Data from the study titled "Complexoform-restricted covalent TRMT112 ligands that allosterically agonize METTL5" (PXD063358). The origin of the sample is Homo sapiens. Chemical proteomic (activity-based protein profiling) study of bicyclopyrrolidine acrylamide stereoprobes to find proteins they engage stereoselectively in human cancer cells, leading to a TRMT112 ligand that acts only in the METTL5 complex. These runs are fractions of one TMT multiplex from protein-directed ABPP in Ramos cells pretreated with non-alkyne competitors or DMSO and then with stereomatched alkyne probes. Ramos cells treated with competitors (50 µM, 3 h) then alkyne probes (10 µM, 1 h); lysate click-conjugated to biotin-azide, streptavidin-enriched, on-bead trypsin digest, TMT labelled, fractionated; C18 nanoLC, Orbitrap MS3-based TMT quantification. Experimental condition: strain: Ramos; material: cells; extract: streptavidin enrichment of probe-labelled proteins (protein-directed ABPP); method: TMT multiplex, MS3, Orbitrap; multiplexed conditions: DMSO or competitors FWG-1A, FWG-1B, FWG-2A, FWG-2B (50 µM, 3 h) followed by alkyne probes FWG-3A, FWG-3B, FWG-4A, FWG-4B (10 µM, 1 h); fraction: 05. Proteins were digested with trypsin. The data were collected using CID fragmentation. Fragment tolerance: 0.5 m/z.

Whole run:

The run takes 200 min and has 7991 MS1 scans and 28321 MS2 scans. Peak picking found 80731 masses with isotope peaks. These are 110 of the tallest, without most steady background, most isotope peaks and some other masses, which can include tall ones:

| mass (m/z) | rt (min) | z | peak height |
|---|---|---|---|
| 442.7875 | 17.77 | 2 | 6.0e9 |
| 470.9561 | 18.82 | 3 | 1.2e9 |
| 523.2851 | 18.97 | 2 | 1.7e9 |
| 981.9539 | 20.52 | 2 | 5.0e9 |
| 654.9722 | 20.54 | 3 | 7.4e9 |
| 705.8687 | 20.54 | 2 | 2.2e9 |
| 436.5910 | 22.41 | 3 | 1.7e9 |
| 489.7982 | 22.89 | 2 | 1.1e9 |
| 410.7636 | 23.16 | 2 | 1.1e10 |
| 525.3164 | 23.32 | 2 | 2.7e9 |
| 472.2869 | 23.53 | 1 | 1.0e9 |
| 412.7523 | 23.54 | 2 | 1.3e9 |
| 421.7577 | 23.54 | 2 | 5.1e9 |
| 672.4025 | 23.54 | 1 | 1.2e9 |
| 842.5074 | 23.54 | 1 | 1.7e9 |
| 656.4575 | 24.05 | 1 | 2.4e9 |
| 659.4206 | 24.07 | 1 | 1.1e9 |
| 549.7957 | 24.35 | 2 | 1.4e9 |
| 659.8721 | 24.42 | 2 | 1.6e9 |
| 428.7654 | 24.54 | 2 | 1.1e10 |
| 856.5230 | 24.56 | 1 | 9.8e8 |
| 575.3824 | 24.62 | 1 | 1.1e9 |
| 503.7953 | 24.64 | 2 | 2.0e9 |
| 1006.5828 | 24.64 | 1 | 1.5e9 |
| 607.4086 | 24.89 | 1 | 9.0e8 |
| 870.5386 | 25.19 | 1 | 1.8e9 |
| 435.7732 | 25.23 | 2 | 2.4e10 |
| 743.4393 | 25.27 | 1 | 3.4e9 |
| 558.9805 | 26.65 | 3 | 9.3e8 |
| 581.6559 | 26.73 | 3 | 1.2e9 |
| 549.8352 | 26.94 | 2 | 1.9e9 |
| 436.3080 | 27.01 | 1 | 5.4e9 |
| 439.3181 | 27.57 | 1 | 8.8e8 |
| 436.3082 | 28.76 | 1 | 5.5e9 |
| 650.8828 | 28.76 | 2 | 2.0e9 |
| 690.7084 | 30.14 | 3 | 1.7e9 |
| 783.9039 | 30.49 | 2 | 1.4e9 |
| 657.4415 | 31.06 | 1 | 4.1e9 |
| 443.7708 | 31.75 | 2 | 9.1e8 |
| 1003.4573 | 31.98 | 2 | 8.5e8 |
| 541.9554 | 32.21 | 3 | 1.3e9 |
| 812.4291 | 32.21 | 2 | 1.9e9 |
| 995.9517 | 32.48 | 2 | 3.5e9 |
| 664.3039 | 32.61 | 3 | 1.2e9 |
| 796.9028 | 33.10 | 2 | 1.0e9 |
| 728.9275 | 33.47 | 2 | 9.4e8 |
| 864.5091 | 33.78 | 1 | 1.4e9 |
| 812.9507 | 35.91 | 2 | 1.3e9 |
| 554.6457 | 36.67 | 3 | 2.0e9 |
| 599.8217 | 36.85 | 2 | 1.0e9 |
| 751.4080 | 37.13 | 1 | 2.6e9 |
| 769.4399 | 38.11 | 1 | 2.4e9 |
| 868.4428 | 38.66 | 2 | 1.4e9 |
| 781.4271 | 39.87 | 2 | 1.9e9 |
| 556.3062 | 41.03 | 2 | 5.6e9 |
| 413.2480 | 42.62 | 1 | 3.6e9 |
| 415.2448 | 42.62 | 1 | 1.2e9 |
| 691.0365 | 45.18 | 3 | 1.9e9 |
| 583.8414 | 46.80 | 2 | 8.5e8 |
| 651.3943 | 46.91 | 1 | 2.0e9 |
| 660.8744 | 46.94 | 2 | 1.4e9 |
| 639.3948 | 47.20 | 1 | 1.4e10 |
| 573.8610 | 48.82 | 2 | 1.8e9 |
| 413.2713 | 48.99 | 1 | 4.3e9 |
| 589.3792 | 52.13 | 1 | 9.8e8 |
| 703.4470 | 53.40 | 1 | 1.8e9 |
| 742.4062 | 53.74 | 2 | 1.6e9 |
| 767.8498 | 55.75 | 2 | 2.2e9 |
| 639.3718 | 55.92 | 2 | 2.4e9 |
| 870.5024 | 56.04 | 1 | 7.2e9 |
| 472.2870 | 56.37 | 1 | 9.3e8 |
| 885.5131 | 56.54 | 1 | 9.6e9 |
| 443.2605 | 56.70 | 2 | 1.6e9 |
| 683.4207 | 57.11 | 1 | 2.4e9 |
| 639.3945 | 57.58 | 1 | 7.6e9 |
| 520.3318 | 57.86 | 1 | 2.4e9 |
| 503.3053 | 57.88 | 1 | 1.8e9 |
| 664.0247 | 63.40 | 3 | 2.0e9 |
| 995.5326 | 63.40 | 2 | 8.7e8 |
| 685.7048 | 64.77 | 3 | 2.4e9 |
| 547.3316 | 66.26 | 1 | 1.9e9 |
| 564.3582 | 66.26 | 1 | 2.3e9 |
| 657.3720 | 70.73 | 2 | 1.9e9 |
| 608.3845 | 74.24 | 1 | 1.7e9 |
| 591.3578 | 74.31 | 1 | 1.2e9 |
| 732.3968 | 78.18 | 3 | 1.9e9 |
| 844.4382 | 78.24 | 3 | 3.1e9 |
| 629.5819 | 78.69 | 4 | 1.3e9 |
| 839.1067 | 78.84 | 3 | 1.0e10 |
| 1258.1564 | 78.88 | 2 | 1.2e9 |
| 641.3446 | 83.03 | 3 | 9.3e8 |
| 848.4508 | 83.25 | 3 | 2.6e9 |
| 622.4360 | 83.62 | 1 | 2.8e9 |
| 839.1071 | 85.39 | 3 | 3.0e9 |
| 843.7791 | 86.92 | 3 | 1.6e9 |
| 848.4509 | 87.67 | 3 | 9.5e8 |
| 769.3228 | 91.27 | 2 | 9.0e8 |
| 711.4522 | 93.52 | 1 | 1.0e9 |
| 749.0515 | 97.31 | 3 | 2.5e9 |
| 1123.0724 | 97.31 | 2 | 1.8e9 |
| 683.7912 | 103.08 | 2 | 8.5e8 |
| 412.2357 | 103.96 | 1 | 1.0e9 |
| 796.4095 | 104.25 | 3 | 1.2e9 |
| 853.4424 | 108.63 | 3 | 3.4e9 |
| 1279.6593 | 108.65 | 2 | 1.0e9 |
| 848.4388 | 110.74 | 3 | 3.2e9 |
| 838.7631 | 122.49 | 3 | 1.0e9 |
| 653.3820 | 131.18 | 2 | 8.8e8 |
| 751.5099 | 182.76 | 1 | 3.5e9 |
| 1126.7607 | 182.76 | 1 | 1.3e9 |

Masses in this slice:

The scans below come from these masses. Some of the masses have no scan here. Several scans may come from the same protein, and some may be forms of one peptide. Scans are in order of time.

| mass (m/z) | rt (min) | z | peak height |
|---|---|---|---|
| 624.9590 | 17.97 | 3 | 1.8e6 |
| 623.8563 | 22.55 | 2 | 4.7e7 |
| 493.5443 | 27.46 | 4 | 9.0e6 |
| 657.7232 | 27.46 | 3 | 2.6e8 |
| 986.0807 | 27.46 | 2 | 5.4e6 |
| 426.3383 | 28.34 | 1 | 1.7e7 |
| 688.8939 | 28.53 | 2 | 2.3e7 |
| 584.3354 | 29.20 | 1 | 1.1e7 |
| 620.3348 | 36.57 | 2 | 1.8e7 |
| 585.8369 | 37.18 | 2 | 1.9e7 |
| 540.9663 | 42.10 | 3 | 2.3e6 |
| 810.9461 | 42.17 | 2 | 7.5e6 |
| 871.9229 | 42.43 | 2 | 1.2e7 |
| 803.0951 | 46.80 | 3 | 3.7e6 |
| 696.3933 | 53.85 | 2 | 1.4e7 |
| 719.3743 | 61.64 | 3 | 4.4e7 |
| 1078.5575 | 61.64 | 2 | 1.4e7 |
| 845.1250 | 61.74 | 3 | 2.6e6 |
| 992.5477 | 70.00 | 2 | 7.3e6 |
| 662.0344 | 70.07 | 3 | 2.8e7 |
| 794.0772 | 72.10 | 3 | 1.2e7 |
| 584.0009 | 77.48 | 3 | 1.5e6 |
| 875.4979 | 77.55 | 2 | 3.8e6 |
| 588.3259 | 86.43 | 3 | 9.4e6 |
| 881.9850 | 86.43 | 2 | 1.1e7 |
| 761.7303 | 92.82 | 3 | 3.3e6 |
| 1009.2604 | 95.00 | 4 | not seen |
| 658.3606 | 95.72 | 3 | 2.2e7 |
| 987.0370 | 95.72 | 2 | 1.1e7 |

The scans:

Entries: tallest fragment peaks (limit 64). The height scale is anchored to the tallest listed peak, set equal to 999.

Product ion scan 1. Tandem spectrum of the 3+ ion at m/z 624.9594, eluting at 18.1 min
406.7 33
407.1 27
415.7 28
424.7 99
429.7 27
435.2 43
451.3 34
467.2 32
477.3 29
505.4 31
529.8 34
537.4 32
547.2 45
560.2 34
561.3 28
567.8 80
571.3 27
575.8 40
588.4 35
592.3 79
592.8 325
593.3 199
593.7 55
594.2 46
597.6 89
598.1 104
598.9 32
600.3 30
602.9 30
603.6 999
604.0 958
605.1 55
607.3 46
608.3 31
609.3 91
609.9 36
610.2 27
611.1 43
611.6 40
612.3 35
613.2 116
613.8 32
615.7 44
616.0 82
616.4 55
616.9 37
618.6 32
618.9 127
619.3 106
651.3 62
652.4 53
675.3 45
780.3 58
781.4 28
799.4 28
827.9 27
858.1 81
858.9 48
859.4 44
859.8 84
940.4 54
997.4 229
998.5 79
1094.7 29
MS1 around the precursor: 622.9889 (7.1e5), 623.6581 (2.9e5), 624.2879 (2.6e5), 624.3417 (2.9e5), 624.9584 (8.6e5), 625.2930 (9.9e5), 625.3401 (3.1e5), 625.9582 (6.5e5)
Best match: [TMTpro]-TVM[Oxidation]SHGC[Carbamidomethyl]ENFNTR [very high]
Source protein: Mitochondrial nucleoid-associated protein 1 (MTNAP1, Q9BSJ5)
Peak identities: 467.2 -> b(6)²⁺, 477.3 -> a(2), 505.4 -> b(2), 567.8 -> y(9)²⁺, 618.9 -> parent-H2O³⁺, 651.3 -> y(5), 780.3 -> y(6), 781.4 -> y(6) M+1, 799.4 -> b(11)²⁺, 940.4 -> y(7), 997.4 -> y(8), 998.5 -> y(8) M+1

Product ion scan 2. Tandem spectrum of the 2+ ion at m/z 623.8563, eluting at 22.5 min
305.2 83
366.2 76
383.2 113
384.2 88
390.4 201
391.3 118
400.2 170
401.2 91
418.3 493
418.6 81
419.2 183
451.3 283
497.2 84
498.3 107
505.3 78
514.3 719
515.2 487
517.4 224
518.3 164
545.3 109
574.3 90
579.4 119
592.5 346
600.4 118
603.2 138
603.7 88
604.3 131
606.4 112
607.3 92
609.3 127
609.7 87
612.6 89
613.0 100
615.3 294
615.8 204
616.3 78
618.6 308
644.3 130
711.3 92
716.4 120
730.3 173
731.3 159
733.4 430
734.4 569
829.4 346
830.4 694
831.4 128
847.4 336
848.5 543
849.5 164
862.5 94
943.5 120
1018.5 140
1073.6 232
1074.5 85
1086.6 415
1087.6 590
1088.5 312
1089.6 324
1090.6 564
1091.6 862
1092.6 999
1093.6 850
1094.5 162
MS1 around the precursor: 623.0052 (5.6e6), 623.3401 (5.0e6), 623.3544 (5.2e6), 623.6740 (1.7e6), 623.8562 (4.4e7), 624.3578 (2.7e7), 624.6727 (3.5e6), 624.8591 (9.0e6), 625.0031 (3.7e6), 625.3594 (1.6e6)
Best match: [TMTpro]-IVSENPQR [high]
Source protein: Malonate--CoA ligase ACSF3, mitochondrial (ACSF3, Q4G176)
Peak identities: 366.2 -> y(6)²⁺, 383.2 -> y(3)-NH3, 390.4 -> a(1), 400.2 -> y(3), 418.3 -> b(1), 497.2 -> y(4)-NH3, 514.3 -> y(4), 517.4 -> b(2), 730.3 -> y(6), 733.4 -> b(4), 829.4 -> y(7), 830.4 -> b(5)-NH3, 831.4 -> b(5)-NH3 M+1, 847.4 -> b(5)

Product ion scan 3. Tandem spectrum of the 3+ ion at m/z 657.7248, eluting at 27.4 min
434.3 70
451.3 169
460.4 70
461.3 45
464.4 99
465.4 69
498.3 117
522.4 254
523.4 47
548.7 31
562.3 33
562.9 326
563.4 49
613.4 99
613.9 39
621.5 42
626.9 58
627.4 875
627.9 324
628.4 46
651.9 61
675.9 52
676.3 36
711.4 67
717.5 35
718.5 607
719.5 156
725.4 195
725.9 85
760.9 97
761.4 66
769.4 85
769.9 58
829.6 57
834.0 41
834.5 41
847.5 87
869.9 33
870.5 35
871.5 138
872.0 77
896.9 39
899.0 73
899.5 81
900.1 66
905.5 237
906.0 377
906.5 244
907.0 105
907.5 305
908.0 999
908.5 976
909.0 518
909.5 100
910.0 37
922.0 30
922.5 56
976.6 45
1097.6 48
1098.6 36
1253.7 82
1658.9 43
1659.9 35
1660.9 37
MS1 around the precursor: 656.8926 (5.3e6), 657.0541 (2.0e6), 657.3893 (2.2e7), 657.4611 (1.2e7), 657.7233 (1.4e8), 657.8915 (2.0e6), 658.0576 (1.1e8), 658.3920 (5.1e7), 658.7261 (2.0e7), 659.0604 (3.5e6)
Best match: [TMTpro]-EK[TMTpro]EEEPVAK[TMTpro] [very high]
Source protein: Abasic site processing protein HMCES (HMCES, Q96FZ2)
Peak identities: 451.3 -> y(1), 498.3 -> b(3)²⁺, 522.4 -> y(2), 523.4 -> y(2) M+1, 562.9 -> b(4)²⁺, 621.5 -> y(3), 627.4 -> b(5)²⁺, 651.9 -> parent-H2O³⁺, 675.9 -> b(6)²⁺, 718.5 -> y(4), 719.5 -> y(4) M+1, 725.4 -> b(7)²⁺, 769.4 -> y(8)²⁺, 829.6 -> y(5)-H2O, 847.5 -> y(5), 976.6 -> y(6), 1253.7 -> b(5)

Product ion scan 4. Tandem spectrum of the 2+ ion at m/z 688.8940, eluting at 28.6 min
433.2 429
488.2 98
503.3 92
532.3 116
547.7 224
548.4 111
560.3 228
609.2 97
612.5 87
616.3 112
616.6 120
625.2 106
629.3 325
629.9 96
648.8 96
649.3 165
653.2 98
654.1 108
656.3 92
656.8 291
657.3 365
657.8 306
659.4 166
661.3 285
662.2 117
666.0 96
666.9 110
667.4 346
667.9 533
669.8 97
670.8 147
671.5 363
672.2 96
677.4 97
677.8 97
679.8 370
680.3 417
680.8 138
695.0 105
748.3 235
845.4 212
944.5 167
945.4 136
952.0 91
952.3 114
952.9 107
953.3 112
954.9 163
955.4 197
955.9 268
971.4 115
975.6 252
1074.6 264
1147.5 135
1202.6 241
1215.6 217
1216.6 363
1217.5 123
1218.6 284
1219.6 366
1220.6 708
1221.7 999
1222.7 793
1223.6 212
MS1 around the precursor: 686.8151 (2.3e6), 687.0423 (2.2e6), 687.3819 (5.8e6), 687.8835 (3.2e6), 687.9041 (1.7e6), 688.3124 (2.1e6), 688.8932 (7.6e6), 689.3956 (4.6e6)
Best match: [TMTpro]-QVSENLVQR [very high]
Source protein: Breast cancer anti-estrogen resistance protein 3 (BCAR3, O75815)
Peak identities: 433.2 -> b(1), 532.3 -> b(2), 629.3 -> y(5), 680.3 -> parent-H2O²⁺, 748.3 -> b(4), 845.4 -> y(7), 944.5 -> y(8), 975.6 -> b(6), 1074.6 -> b(7), 1202.6 -> b(8)

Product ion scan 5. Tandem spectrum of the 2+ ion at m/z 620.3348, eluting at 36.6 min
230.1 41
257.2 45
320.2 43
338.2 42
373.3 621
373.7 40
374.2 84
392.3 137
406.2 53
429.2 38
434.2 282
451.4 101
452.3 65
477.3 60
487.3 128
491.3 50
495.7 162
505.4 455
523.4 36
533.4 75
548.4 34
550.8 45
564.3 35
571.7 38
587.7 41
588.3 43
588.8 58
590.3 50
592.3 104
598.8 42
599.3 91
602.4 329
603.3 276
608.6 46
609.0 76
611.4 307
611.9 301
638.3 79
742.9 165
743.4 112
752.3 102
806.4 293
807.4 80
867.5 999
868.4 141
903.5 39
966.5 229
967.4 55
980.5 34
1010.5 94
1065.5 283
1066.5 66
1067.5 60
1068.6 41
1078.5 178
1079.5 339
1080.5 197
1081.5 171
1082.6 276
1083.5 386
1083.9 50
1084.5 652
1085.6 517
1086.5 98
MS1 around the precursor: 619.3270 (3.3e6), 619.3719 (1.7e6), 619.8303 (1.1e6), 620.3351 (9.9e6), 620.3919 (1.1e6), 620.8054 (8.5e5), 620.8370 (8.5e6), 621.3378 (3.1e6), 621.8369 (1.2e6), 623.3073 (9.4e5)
Best match: [TMTpro]-EGFNDVVR [very high]
Source protein: Glutamyl-tRNA(Gln) amidotransferase subunit A, mitochondrial (QRSL1, Q9H0R6)
Peak identities: 257.2 -> y(2)-NH3, 373.3 -> y(3), 406.2 -> a(1), 434.2 -> b(1), 491.3 -> b(2), 602.4 -> y(5), 611.4 -> parent-H2O²⁺, 638.3 -> b(3), 752.3 -> b(4), 806.4 -> y(7), 807.4 -> y(7) M+1, 867.5 -> b(5), 868.4 -> b(5) M+1, 966.5 -> b(6), 967.4 -> b(6) M+1, 1065.5 -> b(7), 1066.5 -> b(7) M+1

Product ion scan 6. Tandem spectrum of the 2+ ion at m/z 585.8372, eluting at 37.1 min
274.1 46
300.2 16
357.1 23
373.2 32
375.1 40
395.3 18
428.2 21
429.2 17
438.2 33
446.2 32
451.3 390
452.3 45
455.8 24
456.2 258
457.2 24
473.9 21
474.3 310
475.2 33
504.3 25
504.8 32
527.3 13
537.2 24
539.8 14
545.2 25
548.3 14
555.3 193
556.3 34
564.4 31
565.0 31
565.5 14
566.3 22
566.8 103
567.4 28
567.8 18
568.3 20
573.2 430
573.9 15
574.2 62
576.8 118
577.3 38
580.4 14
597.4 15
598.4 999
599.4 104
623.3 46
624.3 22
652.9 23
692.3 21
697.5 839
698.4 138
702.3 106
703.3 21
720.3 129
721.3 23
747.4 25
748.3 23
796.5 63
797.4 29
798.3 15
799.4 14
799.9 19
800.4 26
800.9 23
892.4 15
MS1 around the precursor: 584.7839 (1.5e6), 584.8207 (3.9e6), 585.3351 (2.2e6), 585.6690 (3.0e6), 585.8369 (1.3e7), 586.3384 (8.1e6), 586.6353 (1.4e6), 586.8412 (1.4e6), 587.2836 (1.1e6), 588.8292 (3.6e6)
Best match: TGDTVVFK[TMTpro] [very high]
Source protein: Malonate--CoA ligase ACSF3, mitochondrial (ACSF3, Q4G176)
Peak identities: 274.1 -> b(3), 357.1 -> b(4)-H2O, 375.1 -> b(4), 446.2 -> a(5), 451.3 -> y(1), 452.3 -> y(1) M+1, 456.2 -> b(5)-H2O, 457.2 -> b(5)-H2O M+1, 474.3 -> b(5), 475.2 -> b(5) M+1, 555.3 -> b(6)-H2O, 556.3 -> b(6)-H2O M+1, 573.2 -> b(6), 576.8 -> parent-H2O²⁺, 598.4 -> y(2), 599.4 -> y(2) M+1, 692.3 -> a(7), 697.5 -> y(3), 698.4 -> y(3) M+1, 702.3 -> b(7)-H2O, 703.3 -> b(7)-H2O M+1, 720.3 -> b(7), 721.3 -> b(7) M+1, 796.5 -> y(4), 797.4 -> y(4) M+1

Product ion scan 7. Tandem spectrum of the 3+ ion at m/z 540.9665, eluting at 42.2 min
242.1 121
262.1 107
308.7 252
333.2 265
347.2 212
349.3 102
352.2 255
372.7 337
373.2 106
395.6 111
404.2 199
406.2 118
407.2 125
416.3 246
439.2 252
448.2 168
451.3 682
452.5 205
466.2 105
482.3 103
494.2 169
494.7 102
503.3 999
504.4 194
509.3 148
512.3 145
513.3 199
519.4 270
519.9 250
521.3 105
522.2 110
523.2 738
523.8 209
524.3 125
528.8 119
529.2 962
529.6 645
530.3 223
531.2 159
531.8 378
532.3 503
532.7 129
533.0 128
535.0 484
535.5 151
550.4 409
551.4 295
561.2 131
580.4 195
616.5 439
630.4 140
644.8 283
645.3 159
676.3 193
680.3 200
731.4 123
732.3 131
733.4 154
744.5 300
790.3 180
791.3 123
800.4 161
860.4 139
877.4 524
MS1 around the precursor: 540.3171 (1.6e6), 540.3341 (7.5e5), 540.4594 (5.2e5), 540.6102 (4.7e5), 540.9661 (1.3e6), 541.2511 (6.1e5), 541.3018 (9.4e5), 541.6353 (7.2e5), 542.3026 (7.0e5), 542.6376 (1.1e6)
Best match: [TMTpro]-VVIQSNDDIASR [very high]
Source protein: Ubiquitin carboxyl-terminal hydrolase 9X (USP9X, Q93008)
Peak identities: 262.1 -> y(2), 333.2 -> y(3), 395.6 -> y(7)²⁺, 404.2 -> b(1), 439.2 -> y(8)²⁺, 503.3 -> b(2) or y(9)²⁺, 535.0 -> parent-H2O³⁺, 561.2 -> y(5), 616.5 -> b(3), 644.8 -> b(9)²⁺, 676.3 -> y(6), 680.3 -> b(10)²⁺, 744.5 -> b(4), 790.3 -> y(7), 877.4 -> y(8)

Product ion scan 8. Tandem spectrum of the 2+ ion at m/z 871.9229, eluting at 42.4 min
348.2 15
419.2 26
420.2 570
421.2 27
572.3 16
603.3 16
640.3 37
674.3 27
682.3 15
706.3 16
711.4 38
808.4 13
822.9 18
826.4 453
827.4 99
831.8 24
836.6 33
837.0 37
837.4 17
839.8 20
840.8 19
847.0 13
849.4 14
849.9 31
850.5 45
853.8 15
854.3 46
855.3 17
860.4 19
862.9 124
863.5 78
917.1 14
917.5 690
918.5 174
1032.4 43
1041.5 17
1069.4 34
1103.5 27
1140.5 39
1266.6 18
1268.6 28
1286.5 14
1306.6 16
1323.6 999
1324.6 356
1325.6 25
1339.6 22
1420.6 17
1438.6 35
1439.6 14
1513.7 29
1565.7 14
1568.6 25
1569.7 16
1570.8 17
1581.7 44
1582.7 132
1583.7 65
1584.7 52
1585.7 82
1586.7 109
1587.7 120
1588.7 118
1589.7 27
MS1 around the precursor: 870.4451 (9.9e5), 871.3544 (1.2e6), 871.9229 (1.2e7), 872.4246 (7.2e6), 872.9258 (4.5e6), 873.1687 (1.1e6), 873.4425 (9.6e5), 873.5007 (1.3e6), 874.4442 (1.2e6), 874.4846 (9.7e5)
Best match: unassigned

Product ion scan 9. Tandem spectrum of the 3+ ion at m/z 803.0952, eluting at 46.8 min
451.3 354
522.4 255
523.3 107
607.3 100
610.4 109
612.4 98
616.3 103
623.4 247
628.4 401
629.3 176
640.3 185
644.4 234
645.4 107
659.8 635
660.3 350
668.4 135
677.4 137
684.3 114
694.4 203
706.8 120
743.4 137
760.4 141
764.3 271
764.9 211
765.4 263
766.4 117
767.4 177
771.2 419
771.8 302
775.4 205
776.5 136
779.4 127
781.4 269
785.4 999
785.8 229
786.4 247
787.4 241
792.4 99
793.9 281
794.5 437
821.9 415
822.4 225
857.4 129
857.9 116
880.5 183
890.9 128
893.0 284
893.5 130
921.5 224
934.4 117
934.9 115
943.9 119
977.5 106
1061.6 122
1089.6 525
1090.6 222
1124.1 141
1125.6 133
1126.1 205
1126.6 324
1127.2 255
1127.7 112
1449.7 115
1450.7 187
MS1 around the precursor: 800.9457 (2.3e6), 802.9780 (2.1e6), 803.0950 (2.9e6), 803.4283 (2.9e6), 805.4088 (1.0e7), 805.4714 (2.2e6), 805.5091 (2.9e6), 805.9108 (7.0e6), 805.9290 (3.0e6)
Best match: [TMTpro]-RSEPFPAPPEDDAATAK[TMTpro] [very high]
Source protein: Katanin p80 WD40 repeat-containing subunit B1 (KATNB1, Q9BVA0)
Peak identities: 451.3 -> y(1), 522.4 -> y(2), 523.3 -> y(2) M+1, 623.4 -> y(3), 659.8 -> y(10)²⁺, 677.4 -> b(3) or y(4)-NH3, 694.4 -> y(4), 706.8 -> b(10)²⁺, 764.3 -> b(11)²⁺, 765.4 -> y(5), 766.4 -> y(5) M+1, 821.9 -> b(12)²⁺, 857.4 -> b(13)²⁺, 880.5 -> y(6), 893.0 -> b(14)²⁺, 921.5 -> b(5), 934.4 -> b(15)-H2O²⁺, 943.9 -> b(15)²⁺, 977.5 -> y(7)-H2O, 1061.6 -> a(7), 1089.6 -> b(7), 1090.6 -> b(7) M+1

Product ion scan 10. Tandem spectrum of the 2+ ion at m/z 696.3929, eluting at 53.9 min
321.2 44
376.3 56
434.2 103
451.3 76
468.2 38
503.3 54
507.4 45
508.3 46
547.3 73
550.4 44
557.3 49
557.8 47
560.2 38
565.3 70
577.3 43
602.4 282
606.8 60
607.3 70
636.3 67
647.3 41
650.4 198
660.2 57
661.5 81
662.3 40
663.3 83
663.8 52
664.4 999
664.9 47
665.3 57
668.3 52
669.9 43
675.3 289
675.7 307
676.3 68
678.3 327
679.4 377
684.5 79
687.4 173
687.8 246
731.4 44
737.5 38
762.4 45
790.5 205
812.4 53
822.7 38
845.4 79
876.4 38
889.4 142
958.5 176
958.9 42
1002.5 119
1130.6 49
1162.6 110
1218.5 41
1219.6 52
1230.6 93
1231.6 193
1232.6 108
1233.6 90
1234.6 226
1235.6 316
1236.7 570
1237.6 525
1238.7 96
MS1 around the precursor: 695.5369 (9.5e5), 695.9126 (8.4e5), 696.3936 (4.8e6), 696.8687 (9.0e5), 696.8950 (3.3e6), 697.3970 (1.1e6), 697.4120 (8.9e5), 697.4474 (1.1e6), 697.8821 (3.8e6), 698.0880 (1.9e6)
Best match: [TMTpro]-ELNEVLQSR [very high]
Source protein: Midasin (MDN1, Q9NU22)
Peak identities: 434.2 -> b(1), 503.3 -> y(4), 547.3 -> b(2), 602.4 -> y(5), 661.5 -> b(3), 662.3 -> b(3) M+1, 687.4 -> parent-H2O²⁺, 731.4 -> y(6), 762.4 -> a(4), 790.5 -> b(4), 845.4 -> y(7), 889.4 -> b(5), 958.5 -> y(8), 1002.5 -> b(6), 1130.6 -> b(7)

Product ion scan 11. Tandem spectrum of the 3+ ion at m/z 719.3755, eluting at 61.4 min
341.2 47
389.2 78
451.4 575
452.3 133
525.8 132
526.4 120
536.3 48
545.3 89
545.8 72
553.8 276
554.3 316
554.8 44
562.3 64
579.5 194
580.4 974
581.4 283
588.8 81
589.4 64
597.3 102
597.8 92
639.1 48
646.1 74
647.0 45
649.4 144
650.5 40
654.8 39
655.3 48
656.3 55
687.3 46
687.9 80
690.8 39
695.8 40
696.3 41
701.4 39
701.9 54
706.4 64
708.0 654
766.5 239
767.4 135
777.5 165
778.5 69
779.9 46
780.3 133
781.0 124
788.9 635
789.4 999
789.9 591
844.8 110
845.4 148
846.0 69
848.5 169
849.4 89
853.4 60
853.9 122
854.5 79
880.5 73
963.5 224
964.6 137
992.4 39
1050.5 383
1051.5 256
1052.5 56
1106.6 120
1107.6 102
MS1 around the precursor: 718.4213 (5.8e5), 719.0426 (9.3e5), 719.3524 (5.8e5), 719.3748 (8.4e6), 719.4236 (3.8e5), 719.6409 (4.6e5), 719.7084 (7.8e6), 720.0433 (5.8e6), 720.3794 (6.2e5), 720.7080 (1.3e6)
Best match: [TMTpro]-SGSIGAADSPENWEK[TMTpro] [very high]
Source protein: Abasic site processing protein HMCES (HMCES, Q96FZ2)
Peak identities: 451.4 -> y(1), 452.3 -> y(1) M+1, 525.8 -> b(9)²⁺, 536.3 -> b(3), 553.8 -> y(6)²⁺, 562.3 -> y(2)-H2O, 580.4 -> y(2), 581.4 -> y(2) M+1, 597.3 -> y(7)²⁺, 649.4 -> b(4), 650.5 -> b(4) M+1, 654.8 -> y(8)²⁺, 695.8 -> b(12)²⁺, 706.4 -> b(5), 766.5 -> y(3), 767.4 -> y(3) M+1, 777.5 -> b(6), 778.5 -> b(6) M+1, 789.4 -> b(13)²⁺, 848.5 -> b(7), 849.4 -> b(7) M+1, 853.4 -> b(14)²⁺, 854.5 -> y(13)²⁺, 880.5 -> y(4), 963.5 -> b(8), 964.6 -> b(8) M+1, 1050.5 -> b(9), 1051.5 -> b(9) M+1, 1106.6 -> y(6), 1107.6 -> y(6) M+1

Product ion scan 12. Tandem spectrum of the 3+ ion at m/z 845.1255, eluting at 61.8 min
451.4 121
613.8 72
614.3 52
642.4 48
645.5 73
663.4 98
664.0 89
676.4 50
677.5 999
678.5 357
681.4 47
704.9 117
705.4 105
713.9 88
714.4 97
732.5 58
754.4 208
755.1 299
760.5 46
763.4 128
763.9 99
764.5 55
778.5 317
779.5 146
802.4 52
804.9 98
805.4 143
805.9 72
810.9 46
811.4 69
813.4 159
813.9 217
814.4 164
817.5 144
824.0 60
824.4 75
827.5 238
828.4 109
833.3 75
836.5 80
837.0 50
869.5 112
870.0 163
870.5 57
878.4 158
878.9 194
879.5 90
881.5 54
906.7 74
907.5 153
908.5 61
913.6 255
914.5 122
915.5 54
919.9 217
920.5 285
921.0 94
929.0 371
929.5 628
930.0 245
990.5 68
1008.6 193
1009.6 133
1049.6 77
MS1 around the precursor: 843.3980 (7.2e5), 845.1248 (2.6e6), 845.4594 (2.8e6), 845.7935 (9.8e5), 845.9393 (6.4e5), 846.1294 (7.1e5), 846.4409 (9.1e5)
Best match: [TMTpro]-DHLSGVPTDVTVTETPEK[TMTpro] [very high]
Source protein: Mitochondrial nucleoid-associated protein 1 (MTNAP1, Q9BSJ5)
Peak identities: 451.4 -> y(1), 613.8 -> b(9)²⁺, 642.4 -> a(3), 663.4 -> b(10)²⁺, 677.5 -> y(3), 678.5 -> y(3) M+1, 704.9 -> b(11)-H2O²⁺, 713.9 -> b(11)²⁺, 760.5 -> y(4)-H2O, 763.4 -> b(12)²⁺, 778.5 -> y(4), 779.5 -> y(4) M+1, 810.9 -> y(12)²⁺, 813.9 -> b(13)²⁺, 869.5 -> b(14)-H2O²⁺, 878.9 -> b(14)²⁺, 907.5 -> y(5), 908.5 -> y(5) M+1, 913.6 -> b(6), 914.5 -> b(6) M+1, 929.5 -> b(15)²⁺, 990.5 -> y(6)-H2O, 1008.6 -> y(6), 1009.6 -> y(6) M+1

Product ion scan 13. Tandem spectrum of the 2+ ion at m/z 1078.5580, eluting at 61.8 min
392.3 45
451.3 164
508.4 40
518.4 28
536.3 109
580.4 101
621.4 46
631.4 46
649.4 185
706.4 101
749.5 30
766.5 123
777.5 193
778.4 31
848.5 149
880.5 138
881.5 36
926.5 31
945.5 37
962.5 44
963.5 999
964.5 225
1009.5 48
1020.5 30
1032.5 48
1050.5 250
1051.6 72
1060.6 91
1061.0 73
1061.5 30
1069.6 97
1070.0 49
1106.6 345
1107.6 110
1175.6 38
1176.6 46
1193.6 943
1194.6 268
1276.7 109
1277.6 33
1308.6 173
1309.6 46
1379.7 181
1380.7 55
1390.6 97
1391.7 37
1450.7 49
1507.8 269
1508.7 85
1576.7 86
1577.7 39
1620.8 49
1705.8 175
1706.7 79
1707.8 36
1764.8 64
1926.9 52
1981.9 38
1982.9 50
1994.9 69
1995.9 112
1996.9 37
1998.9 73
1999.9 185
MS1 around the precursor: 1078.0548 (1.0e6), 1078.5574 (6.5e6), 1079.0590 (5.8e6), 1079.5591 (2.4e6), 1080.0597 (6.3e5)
The same neutral mass as scan 11, at another charge and at about the same time. The peaks in common include that scan's b(7), b(8), b(9), y(1), y(2), y(3), y(4) and y(6).
Best match: [TMTpro]-SGSIGAADSPENWEK[TMTpro] [very high]
Source protein: Abasic site processing protein HMCES (HMCES, Q96FZ2)
Peak identities: 392.3 -> b(1), 451.3 -> y(1), 508.4 -> a(3), 518.4 -> b(3)-H2O, 536.3 -> b(3), 580.4 -> y(2), 621.4 -> a(4), 631.4 -> b(4)-H2O, 649.4 -> b(4), 706.4 -> b(5), 766.5 -> y(3), 777.5 -> b(6), 778.4 -> b(6) M+1, 848.5 -> b(7), 880.5 -> y(4), 881.5 -> y(4) M+1, 945.5 -> b(8)-H2O, 963.5 -> b(8), 964.5 -> b(8) M+1, 1009.5 -> y(5), 1032.5 -> b(9)-H2O, 1050.5 -> b(9), 1051.6 -> b(9) M+1, 1069.6 -> parent-H2O²⁺, 1106.6 -> y(6), 1107.6 -> y(6) M+1, 1175.6 -> y(7)-H2O, 1176.6 -> y(7)-NH3, 1193.6 -> y(7), 1194.6 -> y(7) M+1, 1276.7 -> b(11), 1277.6 -> b(11) M+1, 1308.6 -> y(8), 1309.6 -> y(8) M+1, 1379.7 -> y(9), 1380.7 -> y(9) M+1, 1390.6 -> b(12), 1391.7 -> b(12) M+1, 1450.7 -> y(10), 1507.8 -> y(11), 1508.7 -> y(11) M+1, 1576.7 -> b(13), 1577.7 -> b(13) M+1, 1620.8 -> y(12), 1705.8 -> b(14), 1706.7 -> b(14) M+1, 1764.8 -> y(14)

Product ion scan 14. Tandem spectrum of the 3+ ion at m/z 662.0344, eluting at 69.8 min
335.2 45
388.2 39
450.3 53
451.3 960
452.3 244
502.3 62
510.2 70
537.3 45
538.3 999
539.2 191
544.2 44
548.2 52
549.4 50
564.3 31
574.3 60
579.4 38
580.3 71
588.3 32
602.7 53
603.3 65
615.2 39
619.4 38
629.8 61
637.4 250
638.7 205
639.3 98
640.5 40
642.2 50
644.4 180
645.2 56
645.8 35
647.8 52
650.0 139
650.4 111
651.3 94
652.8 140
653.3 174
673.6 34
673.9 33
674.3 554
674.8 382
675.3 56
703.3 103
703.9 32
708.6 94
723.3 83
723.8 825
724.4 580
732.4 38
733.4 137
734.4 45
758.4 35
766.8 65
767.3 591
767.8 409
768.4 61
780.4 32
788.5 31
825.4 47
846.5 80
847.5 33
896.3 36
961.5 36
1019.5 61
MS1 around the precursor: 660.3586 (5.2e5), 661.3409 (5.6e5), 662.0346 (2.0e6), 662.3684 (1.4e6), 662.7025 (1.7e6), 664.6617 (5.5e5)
Best match: [TMTpro]-M[Oxidation]PAILDGEEAVSK[TMTpro] [very high]
Source protein: Abasic site processing protein HMCES (HMCES, Q96FZ2)
Peak identities: 451.3 -> y(1), 538.3 -> y(2), 539.2 -> y(2) M+1, 574.3 -> b(8)²⁺, 619.4 -> y(3)-H2O, 637.4 -> y(3), 638.7 -> b(9)²⁺, 674.3 -> b(10)²⁺, 708.6 -> y(4), 723.8 -> b(11)²⁺, 733.4 -> b(4), 734.4 -> b(4) M+1, 767.8 -> b(12)²⁺, 846.5 -> b(5), 847.5 -> b(5) M+1, 961.5 -> b(6)

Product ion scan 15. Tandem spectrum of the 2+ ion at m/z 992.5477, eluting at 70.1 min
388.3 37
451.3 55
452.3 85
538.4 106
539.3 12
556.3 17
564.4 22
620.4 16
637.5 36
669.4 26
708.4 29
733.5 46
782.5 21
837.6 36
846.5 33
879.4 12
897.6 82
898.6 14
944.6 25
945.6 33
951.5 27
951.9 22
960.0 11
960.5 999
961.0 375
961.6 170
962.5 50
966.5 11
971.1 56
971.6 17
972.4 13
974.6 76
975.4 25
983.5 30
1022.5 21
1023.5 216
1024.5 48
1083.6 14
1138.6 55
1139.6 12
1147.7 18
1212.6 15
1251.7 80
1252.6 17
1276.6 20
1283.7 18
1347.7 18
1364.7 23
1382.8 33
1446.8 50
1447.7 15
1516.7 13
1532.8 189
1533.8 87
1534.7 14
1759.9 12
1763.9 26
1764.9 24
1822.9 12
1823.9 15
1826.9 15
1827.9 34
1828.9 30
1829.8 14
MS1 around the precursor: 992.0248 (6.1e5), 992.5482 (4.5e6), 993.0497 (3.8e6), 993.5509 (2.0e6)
Same neutral mass as scan 14, in a different charge state and at about the same time. Recurring here: that scan's b(4), b(5), y(1), y(2), y(3) and y(4).
Best match: [TMTpro]-M[Oxidation]PAILDGEEAVSK[TMTpro] [very high]
Source protein: Abasic site processing protein HMCES (HMCES, Q96FZ2)
Peak identities: 451.3 -> y(1), 452.3 -> b(1), 538.4 -> y(2), 539.3 -> y(2) M+1, 637.5 -> y(3), 708.4 -> y(4), 733.5 -> b(4), 837.6 -> y(5), 846.5 -> b(5), 983.5 -> parent-H2O²⁺, 1023.5 -> y(7), 1024.5 -> y(7) M+1, 1138.6 -> y(8), 1139.6 -> y(8) M+1, 1251.7 -> y(9), 1252.6 -> y(9) M+1, 1276.6 -> b(9), 1364.7 -> y(10), 1446.8 -> b(11), 1447.7 -> b(11) M+1, 1532.8 -> y(12), 1533.8 -> b(12), 1534.7 -> b(12) M+1

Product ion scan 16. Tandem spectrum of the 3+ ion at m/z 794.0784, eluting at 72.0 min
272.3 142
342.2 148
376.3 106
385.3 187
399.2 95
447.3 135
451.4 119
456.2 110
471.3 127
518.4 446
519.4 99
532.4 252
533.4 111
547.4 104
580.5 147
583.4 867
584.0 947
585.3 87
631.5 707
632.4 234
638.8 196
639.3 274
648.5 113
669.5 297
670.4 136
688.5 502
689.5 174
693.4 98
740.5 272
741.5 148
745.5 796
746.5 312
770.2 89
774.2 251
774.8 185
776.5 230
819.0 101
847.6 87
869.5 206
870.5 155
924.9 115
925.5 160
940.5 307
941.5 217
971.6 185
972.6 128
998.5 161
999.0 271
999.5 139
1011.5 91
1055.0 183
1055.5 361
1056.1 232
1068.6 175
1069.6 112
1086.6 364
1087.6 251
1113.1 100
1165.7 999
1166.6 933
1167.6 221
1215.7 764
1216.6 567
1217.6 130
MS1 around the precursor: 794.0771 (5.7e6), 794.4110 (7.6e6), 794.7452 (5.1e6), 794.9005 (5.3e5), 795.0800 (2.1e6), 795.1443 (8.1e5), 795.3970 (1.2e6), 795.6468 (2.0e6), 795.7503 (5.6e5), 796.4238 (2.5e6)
Best match: [TMTpro]-AAALGGPEDEPGAAEAHFLPR [very high]
Source protein: Male-specific lethal 1 homolog (MSL1, Q68DK7)
Peak identities: 272.3 -> y(2), 376.3 -> b(1), 385.3 -> y(3), 447.3 -> b(2), 518.4 -> b(3), 519.4 -> b(3) M+1, 532.4 -> y(4), 533.4 -> y(4) M+1, 583.4 -> y(11)²⁺, 631.5 -> b(4), 632.4 -> b(4) M+1, 669.5 -> y(5), 688.5 -> b(5), 689.5 -> b(5) M+1, 740.5 -> y(6), 741.5 -> y(6) M+1, 745.5 -> b(6), 746.5 -> b(6) M+1, 770.2 -> y(14)²⁺, 869.5 -> y(7), 925.5 -> b(17)²⁺, 940.5 -> y(8), 941.5 -> y(8) M+1, 971.6 -> b(8), 972.6 -> b(8) M+1, 998.5 -> b(18)²⁺, 1011.5 -> y(9), 1055.5 -> b(19)²⁺, 1068.6 -> y(10) or b(9)-H2O, 1086.6 -> b(9), 1087.6 -> b(9) M+1, 1165.7 -> y(11), 1215.7 -> b(10), 1216.6 -> b(10) M+1

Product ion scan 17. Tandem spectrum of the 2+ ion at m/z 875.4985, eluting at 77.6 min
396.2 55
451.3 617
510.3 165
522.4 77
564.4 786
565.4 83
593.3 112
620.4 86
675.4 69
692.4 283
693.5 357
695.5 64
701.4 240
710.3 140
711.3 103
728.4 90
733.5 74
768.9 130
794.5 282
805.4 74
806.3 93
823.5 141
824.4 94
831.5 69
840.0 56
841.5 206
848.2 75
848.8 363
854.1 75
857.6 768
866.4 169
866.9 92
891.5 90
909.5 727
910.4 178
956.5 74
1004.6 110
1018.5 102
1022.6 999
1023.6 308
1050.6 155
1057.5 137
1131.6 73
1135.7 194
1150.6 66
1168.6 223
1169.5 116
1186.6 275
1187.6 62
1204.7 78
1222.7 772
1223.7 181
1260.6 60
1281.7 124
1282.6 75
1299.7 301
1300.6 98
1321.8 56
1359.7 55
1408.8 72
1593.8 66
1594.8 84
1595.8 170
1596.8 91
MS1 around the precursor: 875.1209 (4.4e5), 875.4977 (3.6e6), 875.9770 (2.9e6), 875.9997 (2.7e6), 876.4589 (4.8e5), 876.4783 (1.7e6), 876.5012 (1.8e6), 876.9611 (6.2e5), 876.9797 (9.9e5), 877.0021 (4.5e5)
Best match: NVQSVSIIDTELK[TMTpro] [very high]
Source protein: Pachytene checkpoint protein 2 homolog (TRIP13, Q15645)
Peak identities: 451.3 -> y(1), 510.3 -> b(5)-H2O, 564.4 -> y(2), 565.4 -> y(2) M+1, 675.4 -> y(3)-H2O, 693.5 -> y(3), 710.3 -> b(7)-H2O, 728.4 -> b(7), 768.9 -> y(11)²⁺, 794.5 -> y(4), 823.5 -> b(8)-H2O, 841.5 -> b(8), 866.4 -> parent-H2O²⁺, 891.5 -> y(5)-H2O, 909.5 -> y(5), 910.4 -> y(5) M+1, 956.5 -> b(9), 1004.6 -> y(6)-H2O, 1022.6 -> y(6), 1023.6 -> y(6) M+1, 1057.5 -> b(10), 1135.7 -> y(7), 1168.6 -> b(11)-H2O, 1186.6 -> b(11), 1187.6 -> b(11) M+1, 1204.7 -> y(8)-H2O, 1222.7 -> y(8), 1223.7 -> y(8) M+1, 1281.7 -> b(12)-H2O, 1299.7 -> b(12), 1300.6 -> b(12) M+1, 1321.8 -> y(9), 1408.8 -> y(10)

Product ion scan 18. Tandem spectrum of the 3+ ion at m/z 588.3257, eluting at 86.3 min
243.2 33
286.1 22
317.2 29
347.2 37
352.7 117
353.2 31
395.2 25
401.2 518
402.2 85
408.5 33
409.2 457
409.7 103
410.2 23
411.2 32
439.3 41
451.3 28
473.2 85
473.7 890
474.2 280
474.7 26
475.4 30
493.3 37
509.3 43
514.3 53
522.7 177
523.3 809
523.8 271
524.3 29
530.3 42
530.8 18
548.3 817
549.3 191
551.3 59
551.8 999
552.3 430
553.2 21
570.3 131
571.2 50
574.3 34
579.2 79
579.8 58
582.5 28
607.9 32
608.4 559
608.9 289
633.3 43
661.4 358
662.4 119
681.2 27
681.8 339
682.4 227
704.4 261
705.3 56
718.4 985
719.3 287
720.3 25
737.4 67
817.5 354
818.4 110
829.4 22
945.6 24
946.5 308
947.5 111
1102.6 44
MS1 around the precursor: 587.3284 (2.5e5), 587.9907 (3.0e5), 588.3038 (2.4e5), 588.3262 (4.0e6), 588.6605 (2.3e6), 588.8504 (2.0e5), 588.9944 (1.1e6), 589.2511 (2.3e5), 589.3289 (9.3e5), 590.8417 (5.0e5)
Best match: [TMTpro]-AEQAIEVGIFPER [very high]
Source protein: Phosphatidylinositol 4-kinase type 2-beta (PI4K2B, Q8TCG2)
Peak identities: 286.1 -> y(2)-H2O, 352.7 -> b(4)²⁺, 401.2 -> y(3), 402.2 -> y(3) M+1, 409.2 -> y(7)²⁺, 473.7 -> y(8)²⁺ or b(6)²⁺, 514.3 -> b(7)-H2O²⁺, 523.3 -> b(7)²⁺, 548.3 -> y(4), 549.3 -> y(4) M+1, 551.8 -> b(8)²⁺, 608.4 -> b(9)²⁺, 633.3 -> b(3), 661.4 -> y(5), 662.4 -> y(5) M+1, 681.8 -> b(10)²⁺, 704.4 -> b(4), 705.3 -> b(4) M+1, 718.4 -> y(6), 719.3 -> y(6) M+1, 817.5 -> y(7) or b(5), 946.5 -> y(8) or b(6), 1102.6 -> b(8)

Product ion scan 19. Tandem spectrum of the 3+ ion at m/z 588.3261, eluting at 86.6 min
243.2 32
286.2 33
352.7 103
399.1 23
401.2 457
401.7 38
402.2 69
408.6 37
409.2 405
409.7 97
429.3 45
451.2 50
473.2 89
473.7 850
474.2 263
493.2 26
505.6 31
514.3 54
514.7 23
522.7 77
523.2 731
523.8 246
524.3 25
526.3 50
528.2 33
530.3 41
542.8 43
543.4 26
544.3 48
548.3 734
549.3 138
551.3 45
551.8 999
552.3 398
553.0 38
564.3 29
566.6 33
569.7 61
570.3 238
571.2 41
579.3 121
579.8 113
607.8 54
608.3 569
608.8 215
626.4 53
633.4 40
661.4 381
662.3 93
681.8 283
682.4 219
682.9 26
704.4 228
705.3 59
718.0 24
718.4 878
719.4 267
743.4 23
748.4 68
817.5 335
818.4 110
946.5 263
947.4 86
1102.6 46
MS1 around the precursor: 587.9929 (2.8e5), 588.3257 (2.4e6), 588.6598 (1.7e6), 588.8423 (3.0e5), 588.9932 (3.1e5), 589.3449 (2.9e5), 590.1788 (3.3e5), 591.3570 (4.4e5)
Same precursor as scan 18 and at about the same time. The peaks in common include scan 18's b(8)²⁺, b(9)²⁺, b(10)²⁺, y(3), y(4), y(5), y(6) and y(7)²⁺.
Best match: [TMTpro]-AEQAIEVGIFPER [very high]
Source protein: Phosphatidylinositol 4-kinase type 2-beta (PI4K2B, Q8TCG2)
Peak identities: 286.2 -> y(2)-H2O, 352.7 -> b(4)²⁺, 401.2 -> y(3), 409.2 -> y(7)²⁺, 473.7 -> y(8)²⁺ or b(6)²⁺, 514.3 -> b(7)-H2O²⁺, 523.2 -> b(7)²⁺, 542.8 -> b(8)-H2O²⁺, 548.3 -> y(4), 549.3 -> y(4) M+1, 551.8 -> b(8)²⁺, 608.3 -> b(9)²⁺, 633.4 -> b(3), 661.4 -> y(5), 662.3 -> y(5) M+1, 681.8 -> b(10)²⁺, 704.4 -> b(4), 705.3 -> b(4) M+1, 718.4 -> y(6), 719.4 -> y(6) M+1, 817.5 -> y(7) or b(5), 946.5 -> y(8) or b(6), 1102.6 -> b(8)

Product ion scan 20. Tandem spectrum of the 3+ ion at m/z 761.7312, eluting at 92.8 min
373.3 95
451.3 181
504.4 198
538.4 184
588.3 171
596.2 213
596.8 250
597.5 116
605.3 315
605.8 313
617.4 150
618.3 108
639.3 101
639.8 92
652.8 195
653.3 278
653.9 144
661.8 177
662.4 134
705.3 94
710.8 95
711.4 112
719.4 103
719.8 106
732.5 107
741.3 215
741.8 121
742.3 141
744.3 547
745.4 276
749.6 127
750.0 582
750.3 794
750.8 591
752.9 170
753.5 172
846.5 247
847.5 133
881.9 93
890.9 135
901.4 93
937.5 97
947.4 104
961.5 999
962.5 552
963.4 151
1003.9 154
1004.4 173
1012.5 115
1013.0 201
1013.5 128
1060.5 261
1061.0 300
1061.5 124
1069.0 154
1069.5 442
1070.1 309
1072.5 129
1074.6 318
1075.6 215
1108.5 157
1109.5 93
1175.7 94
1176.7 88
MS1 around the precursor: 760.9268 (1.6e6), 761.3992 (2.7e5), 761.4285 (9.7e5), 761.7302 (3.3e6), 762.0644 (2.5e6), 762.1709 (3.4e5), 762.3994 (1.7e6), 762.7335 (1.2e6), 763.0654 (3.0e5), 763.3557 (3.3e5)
Best match: unidentified

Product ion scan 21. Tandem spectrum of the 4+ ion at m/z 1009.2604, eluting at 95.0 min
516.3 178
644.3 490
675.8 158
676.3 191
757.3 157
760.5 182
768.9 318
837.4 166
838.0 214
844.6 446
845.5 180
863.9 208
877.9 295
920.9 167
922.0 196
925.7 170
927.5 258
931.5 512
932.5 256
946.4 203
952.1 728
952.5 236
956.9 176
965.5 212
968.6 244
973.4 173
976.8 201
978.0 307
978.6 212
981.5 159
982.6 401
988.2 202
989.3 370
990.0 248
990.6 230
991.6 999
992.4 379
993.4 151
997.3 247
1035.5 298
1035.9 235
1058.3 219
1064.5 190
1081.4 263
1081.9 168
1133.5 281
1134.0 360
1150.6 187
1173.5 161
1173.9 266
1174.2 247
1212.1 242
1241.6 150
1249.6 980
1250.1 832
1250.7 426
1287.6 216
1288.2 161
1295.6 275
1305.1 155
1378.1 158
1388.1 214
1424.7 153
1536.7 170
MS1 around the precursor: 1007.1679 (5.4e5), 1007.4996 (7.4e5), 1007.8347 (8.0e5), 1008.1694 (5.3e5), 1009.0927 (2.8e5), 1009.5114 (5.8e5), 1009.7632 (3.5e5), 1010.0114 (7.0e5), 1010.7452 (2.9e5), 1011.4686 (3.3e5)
Best match: SSLVESDK[TMTpro]EEQPDFLPRPTDGAASELSSIQNLNR [very high]
Source protein: Midasin (MDN1, Q9NU22)
Peak identities: 516.3 -> y(4) or b(5), 644.3 -> y(5), 676.3 -> y(19)³⁺, 768.9 -> b(11)²⁺, 844.6 -> y(7), 845.5 -> y(7) M+1, 931.5 -> y(8), 932.5 -> y(8) M+1, 965.5 -> y(18)²⁺, 1035.5 -> b(26)³⁺, 1064.5 -> b(27)³⁺, 1150.6 -> b(8), 1173.5 -> y(10), 1249.6 -> y(23)²⁺ or b(32)³⁺, 1287.6 -> y(32)³⁺ or b(33)³⁺, 1288.2 -> b(20)²⁺, 1378.1 -> y(25)²⁺, 1388.1 -> b(23)²⁺, 1536.7 -> b(11)

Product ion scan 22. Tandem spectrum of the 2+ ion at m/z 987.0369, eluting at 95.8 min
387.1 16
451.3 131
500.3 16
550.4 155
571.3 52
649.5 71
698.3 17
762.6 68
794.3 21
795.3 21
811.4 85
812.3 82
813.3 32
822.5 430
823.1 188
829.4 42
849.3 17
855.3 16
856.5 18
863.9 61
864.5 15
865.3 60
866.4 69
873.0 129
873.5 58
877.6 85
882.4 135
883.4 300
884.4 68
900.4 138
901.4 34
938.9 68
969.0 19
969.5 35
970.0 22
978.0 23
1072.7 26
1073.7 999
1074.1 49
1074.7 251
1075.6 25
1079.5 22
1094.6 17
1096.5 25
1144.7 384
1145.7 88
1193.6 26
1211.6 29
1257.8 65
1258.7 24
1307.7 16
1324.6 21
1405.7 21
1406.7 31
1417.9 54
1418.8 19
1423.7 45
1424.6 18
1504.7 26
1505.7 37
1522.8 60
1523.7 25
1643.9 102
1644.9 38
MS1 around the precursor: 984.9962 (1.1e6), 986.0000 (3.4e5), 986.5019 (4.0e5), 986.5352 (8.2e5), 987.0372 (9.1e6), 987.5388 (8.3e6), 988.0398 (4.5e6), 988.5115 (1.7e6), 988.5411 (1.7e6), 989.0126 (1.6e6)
Best match: NNTPEC[Carbamidomethyl]LAPVDLVVK[TMTpro] [very high]
Source protein: Abasic site processing protein HMCES (HMCES, Q96FZ2)
Peak identities: 451.3 -> y(1), 550.4 -> y(2), 649.5 -> y(3), 698.3 -> b(6)-H2O, 762.6 -> y(4), 811.4 -> b(7)-H2O, 822.5 -> y(12)²⁺, 829.4 -> b(7), 863.9 -> y(13)-H2O²⁺, 873.0 -> y(13)²⁺, 877.6 -> y(5), 882.4 -> b(8)-H2O, 883.4 -> b(8)-NH3, 884.4 -> b(8)-NH3 M+1, 900.4 -> b(8), 901.4 -> b(8) M+1, 969.5 -> a(9), 978.0 -> parent-H2O²⁺, 1073.7 -> y(7), 1079.5 -> b(10)-NH3, 1096.5 -> b(10), 1144.7 -> y(8), 1145.7 -> y(8) M+1, 1193.6 -> b(11)-H2O, 1211.6 -> b(11), 1257.8 -> y(9), 1258.7 -> y(9) M+1, 1307.7 -> b(12)-NH3, 1324.6 -> b(12), 1405.7 -> b(13)-H2O, 1406.7 -> b(13)-NH3, 1417.9 -> y(10), 1418.8 -> y(10) M+1, 1423.7 -> b(13), 1424.6 -> b(13) M+1, 1504.7 -> b(14)-H2O, 1505.7 -> b(14)-NH3, 1522.8 -> b(14), 1523.7 -> b(14) M+1, 1643.9 -> y(12), 1644.9 -> y(12) M+1

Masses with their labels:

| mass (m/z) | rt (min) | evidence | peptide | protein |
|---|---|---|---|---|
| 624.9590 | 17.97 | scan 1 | [TMTpro]-TVM[Oxidation]SHGC[Carbamidomethyl]ENFNTR | MTNAP1 |
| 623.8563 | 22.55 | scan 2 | [TMTpro]-IVSENPQR | ACSF3 |
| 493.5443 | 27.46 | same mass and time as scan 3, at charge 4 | [TMTpro]-EK[TMTpro]EEEPVAK[TMTpro] | HMCES |
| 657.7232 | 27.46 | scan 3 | [TMTpro]-EK[TMTpro]EEEPVAK[TMTpro] | HMCES |
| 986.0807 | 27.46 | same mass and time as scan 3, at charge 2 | [TMTpro]-EK[TMTpro]EEEPVAK[TMTpro] | HMCES |
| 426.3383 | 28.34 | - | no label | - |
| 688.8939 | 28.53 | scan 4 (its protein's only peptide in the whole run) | [TMTpro]-QVSENLVQR | BCAR3 (rests on one peptide) |
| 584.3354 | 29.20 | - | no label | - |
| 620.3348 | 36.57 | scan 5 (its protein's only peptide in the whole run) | [TMTpro]-EGFNDVVR | QRSL1 (rests on one peptide) |
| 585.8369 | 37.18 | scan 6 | TGDTVVFK[TMTpro] | ACSF3 |
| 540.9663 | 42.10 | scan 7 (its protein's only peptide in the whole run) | [TMTpro]-VVIQSNDDIASR | USP9X (rests on one peptide) |
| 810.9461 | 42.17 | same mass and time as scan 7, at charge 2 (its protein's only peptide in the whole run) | [TMTpro]-VVIQSNDDIASR | USP9X (rests on one peptide) |
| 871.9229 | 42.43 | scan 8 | no label | - |
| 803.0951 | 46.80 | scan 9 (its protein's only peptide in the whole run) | [TMTpro]-RSEPFPAPPEDDAATAK[TMTpro] | KATNB1 (rests on one peptide) |
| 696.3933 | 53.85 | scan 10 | [TMTpro]-ELNEVLQSR | MDN1 |
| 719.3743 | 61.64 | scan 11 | [TMTpro]-SGSIGAADSPENWEK[TMTpro] | HMCES |
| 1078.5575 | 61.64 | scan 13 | [TMTpro]-SGSIGAADSPENWEK[TMTpro] | HMCES |
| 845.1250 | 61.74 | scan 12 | [TMTpro]-DHLSGVPTDVTVTETPEK[TMTpro] | MTNAP1 |
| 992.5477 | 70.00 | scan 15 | [TMTpro]-M[Oxidation]PAILDGEEAVSK[TMTpro] | HMCES |
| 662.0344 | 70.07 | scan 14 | [TMTpro]-M[Oxidation]PAILDGEEAVSK[TMTpro] | HMCES |
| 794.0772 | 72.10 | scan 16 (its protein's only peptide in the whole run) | [TMTpro]-AAALGGPEDEPGAAEAHFLPR | MSL1 (rests on one peptide) |
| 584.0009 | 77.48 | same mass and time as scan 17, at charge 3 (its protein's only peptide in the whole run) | NVQSVSIIDTELK[TMTpro] | TRIP13 (rests on one peptide) |
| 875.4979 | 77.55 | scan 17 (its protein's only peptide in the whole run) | NVQSVSIIDTELK[TMTpro] | TRIP13 (rests on one peptide) |
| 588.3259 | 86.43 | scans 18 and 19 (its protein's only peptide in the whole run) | [TMTpro]-AEQAIEVGIFPER | PI4K2B (rests on one peptide) |
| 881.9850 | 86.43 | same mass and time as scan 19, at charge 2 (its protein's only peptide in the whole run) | [TMTpro]-AEQAIEVGIFPER | PI4K2B (rests on one peptide) |
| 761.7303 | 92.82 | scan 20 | no label | - |
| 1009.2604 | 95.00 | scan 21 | SSLVESDK[TMTpro]EEQPDFLPRPTDGAASELSSIQNLNR | MDN1 |
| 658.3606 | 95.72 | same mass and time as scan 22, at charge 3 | NNTPEC[Carbamidomethyl]LAPVDLVVK[TMTpro] | HMCES |
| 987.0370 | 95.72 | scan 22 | NNTPEC[Carbamidomethyl]LAPVDLVVK[TMTpro] | HMCES |

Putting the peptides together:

- Scans 1 and 12: 2 peptides of Mitochondrial nucleoid-associated protein 1 (MTNAP1, Q9BSJ5). These scans cover residues 256-273 and 326-338 of its 609 residues.
- Scans 2 and 6: 2 peptides of Malonate--CoA ligase ACSF3, mitochondrial (ACSF3, Q4G176). These scans cover residues 389-396 and 455-462 of its 576 residues.
- Scans 3, 11, 13, 14, 15 and 22: 4 peptides of Abasic site processing protein HMCES (HMCES, Q96FZ2). These scans cover residues 152-166, 213-225, 261-275 and 341-349 of its 354 residues.
- Scans 10 and 21: 2 peptides of Midasin (MDN1, Q9NU22). These scans cover residues 480-488 and 3987-4020 of its 5596 residues.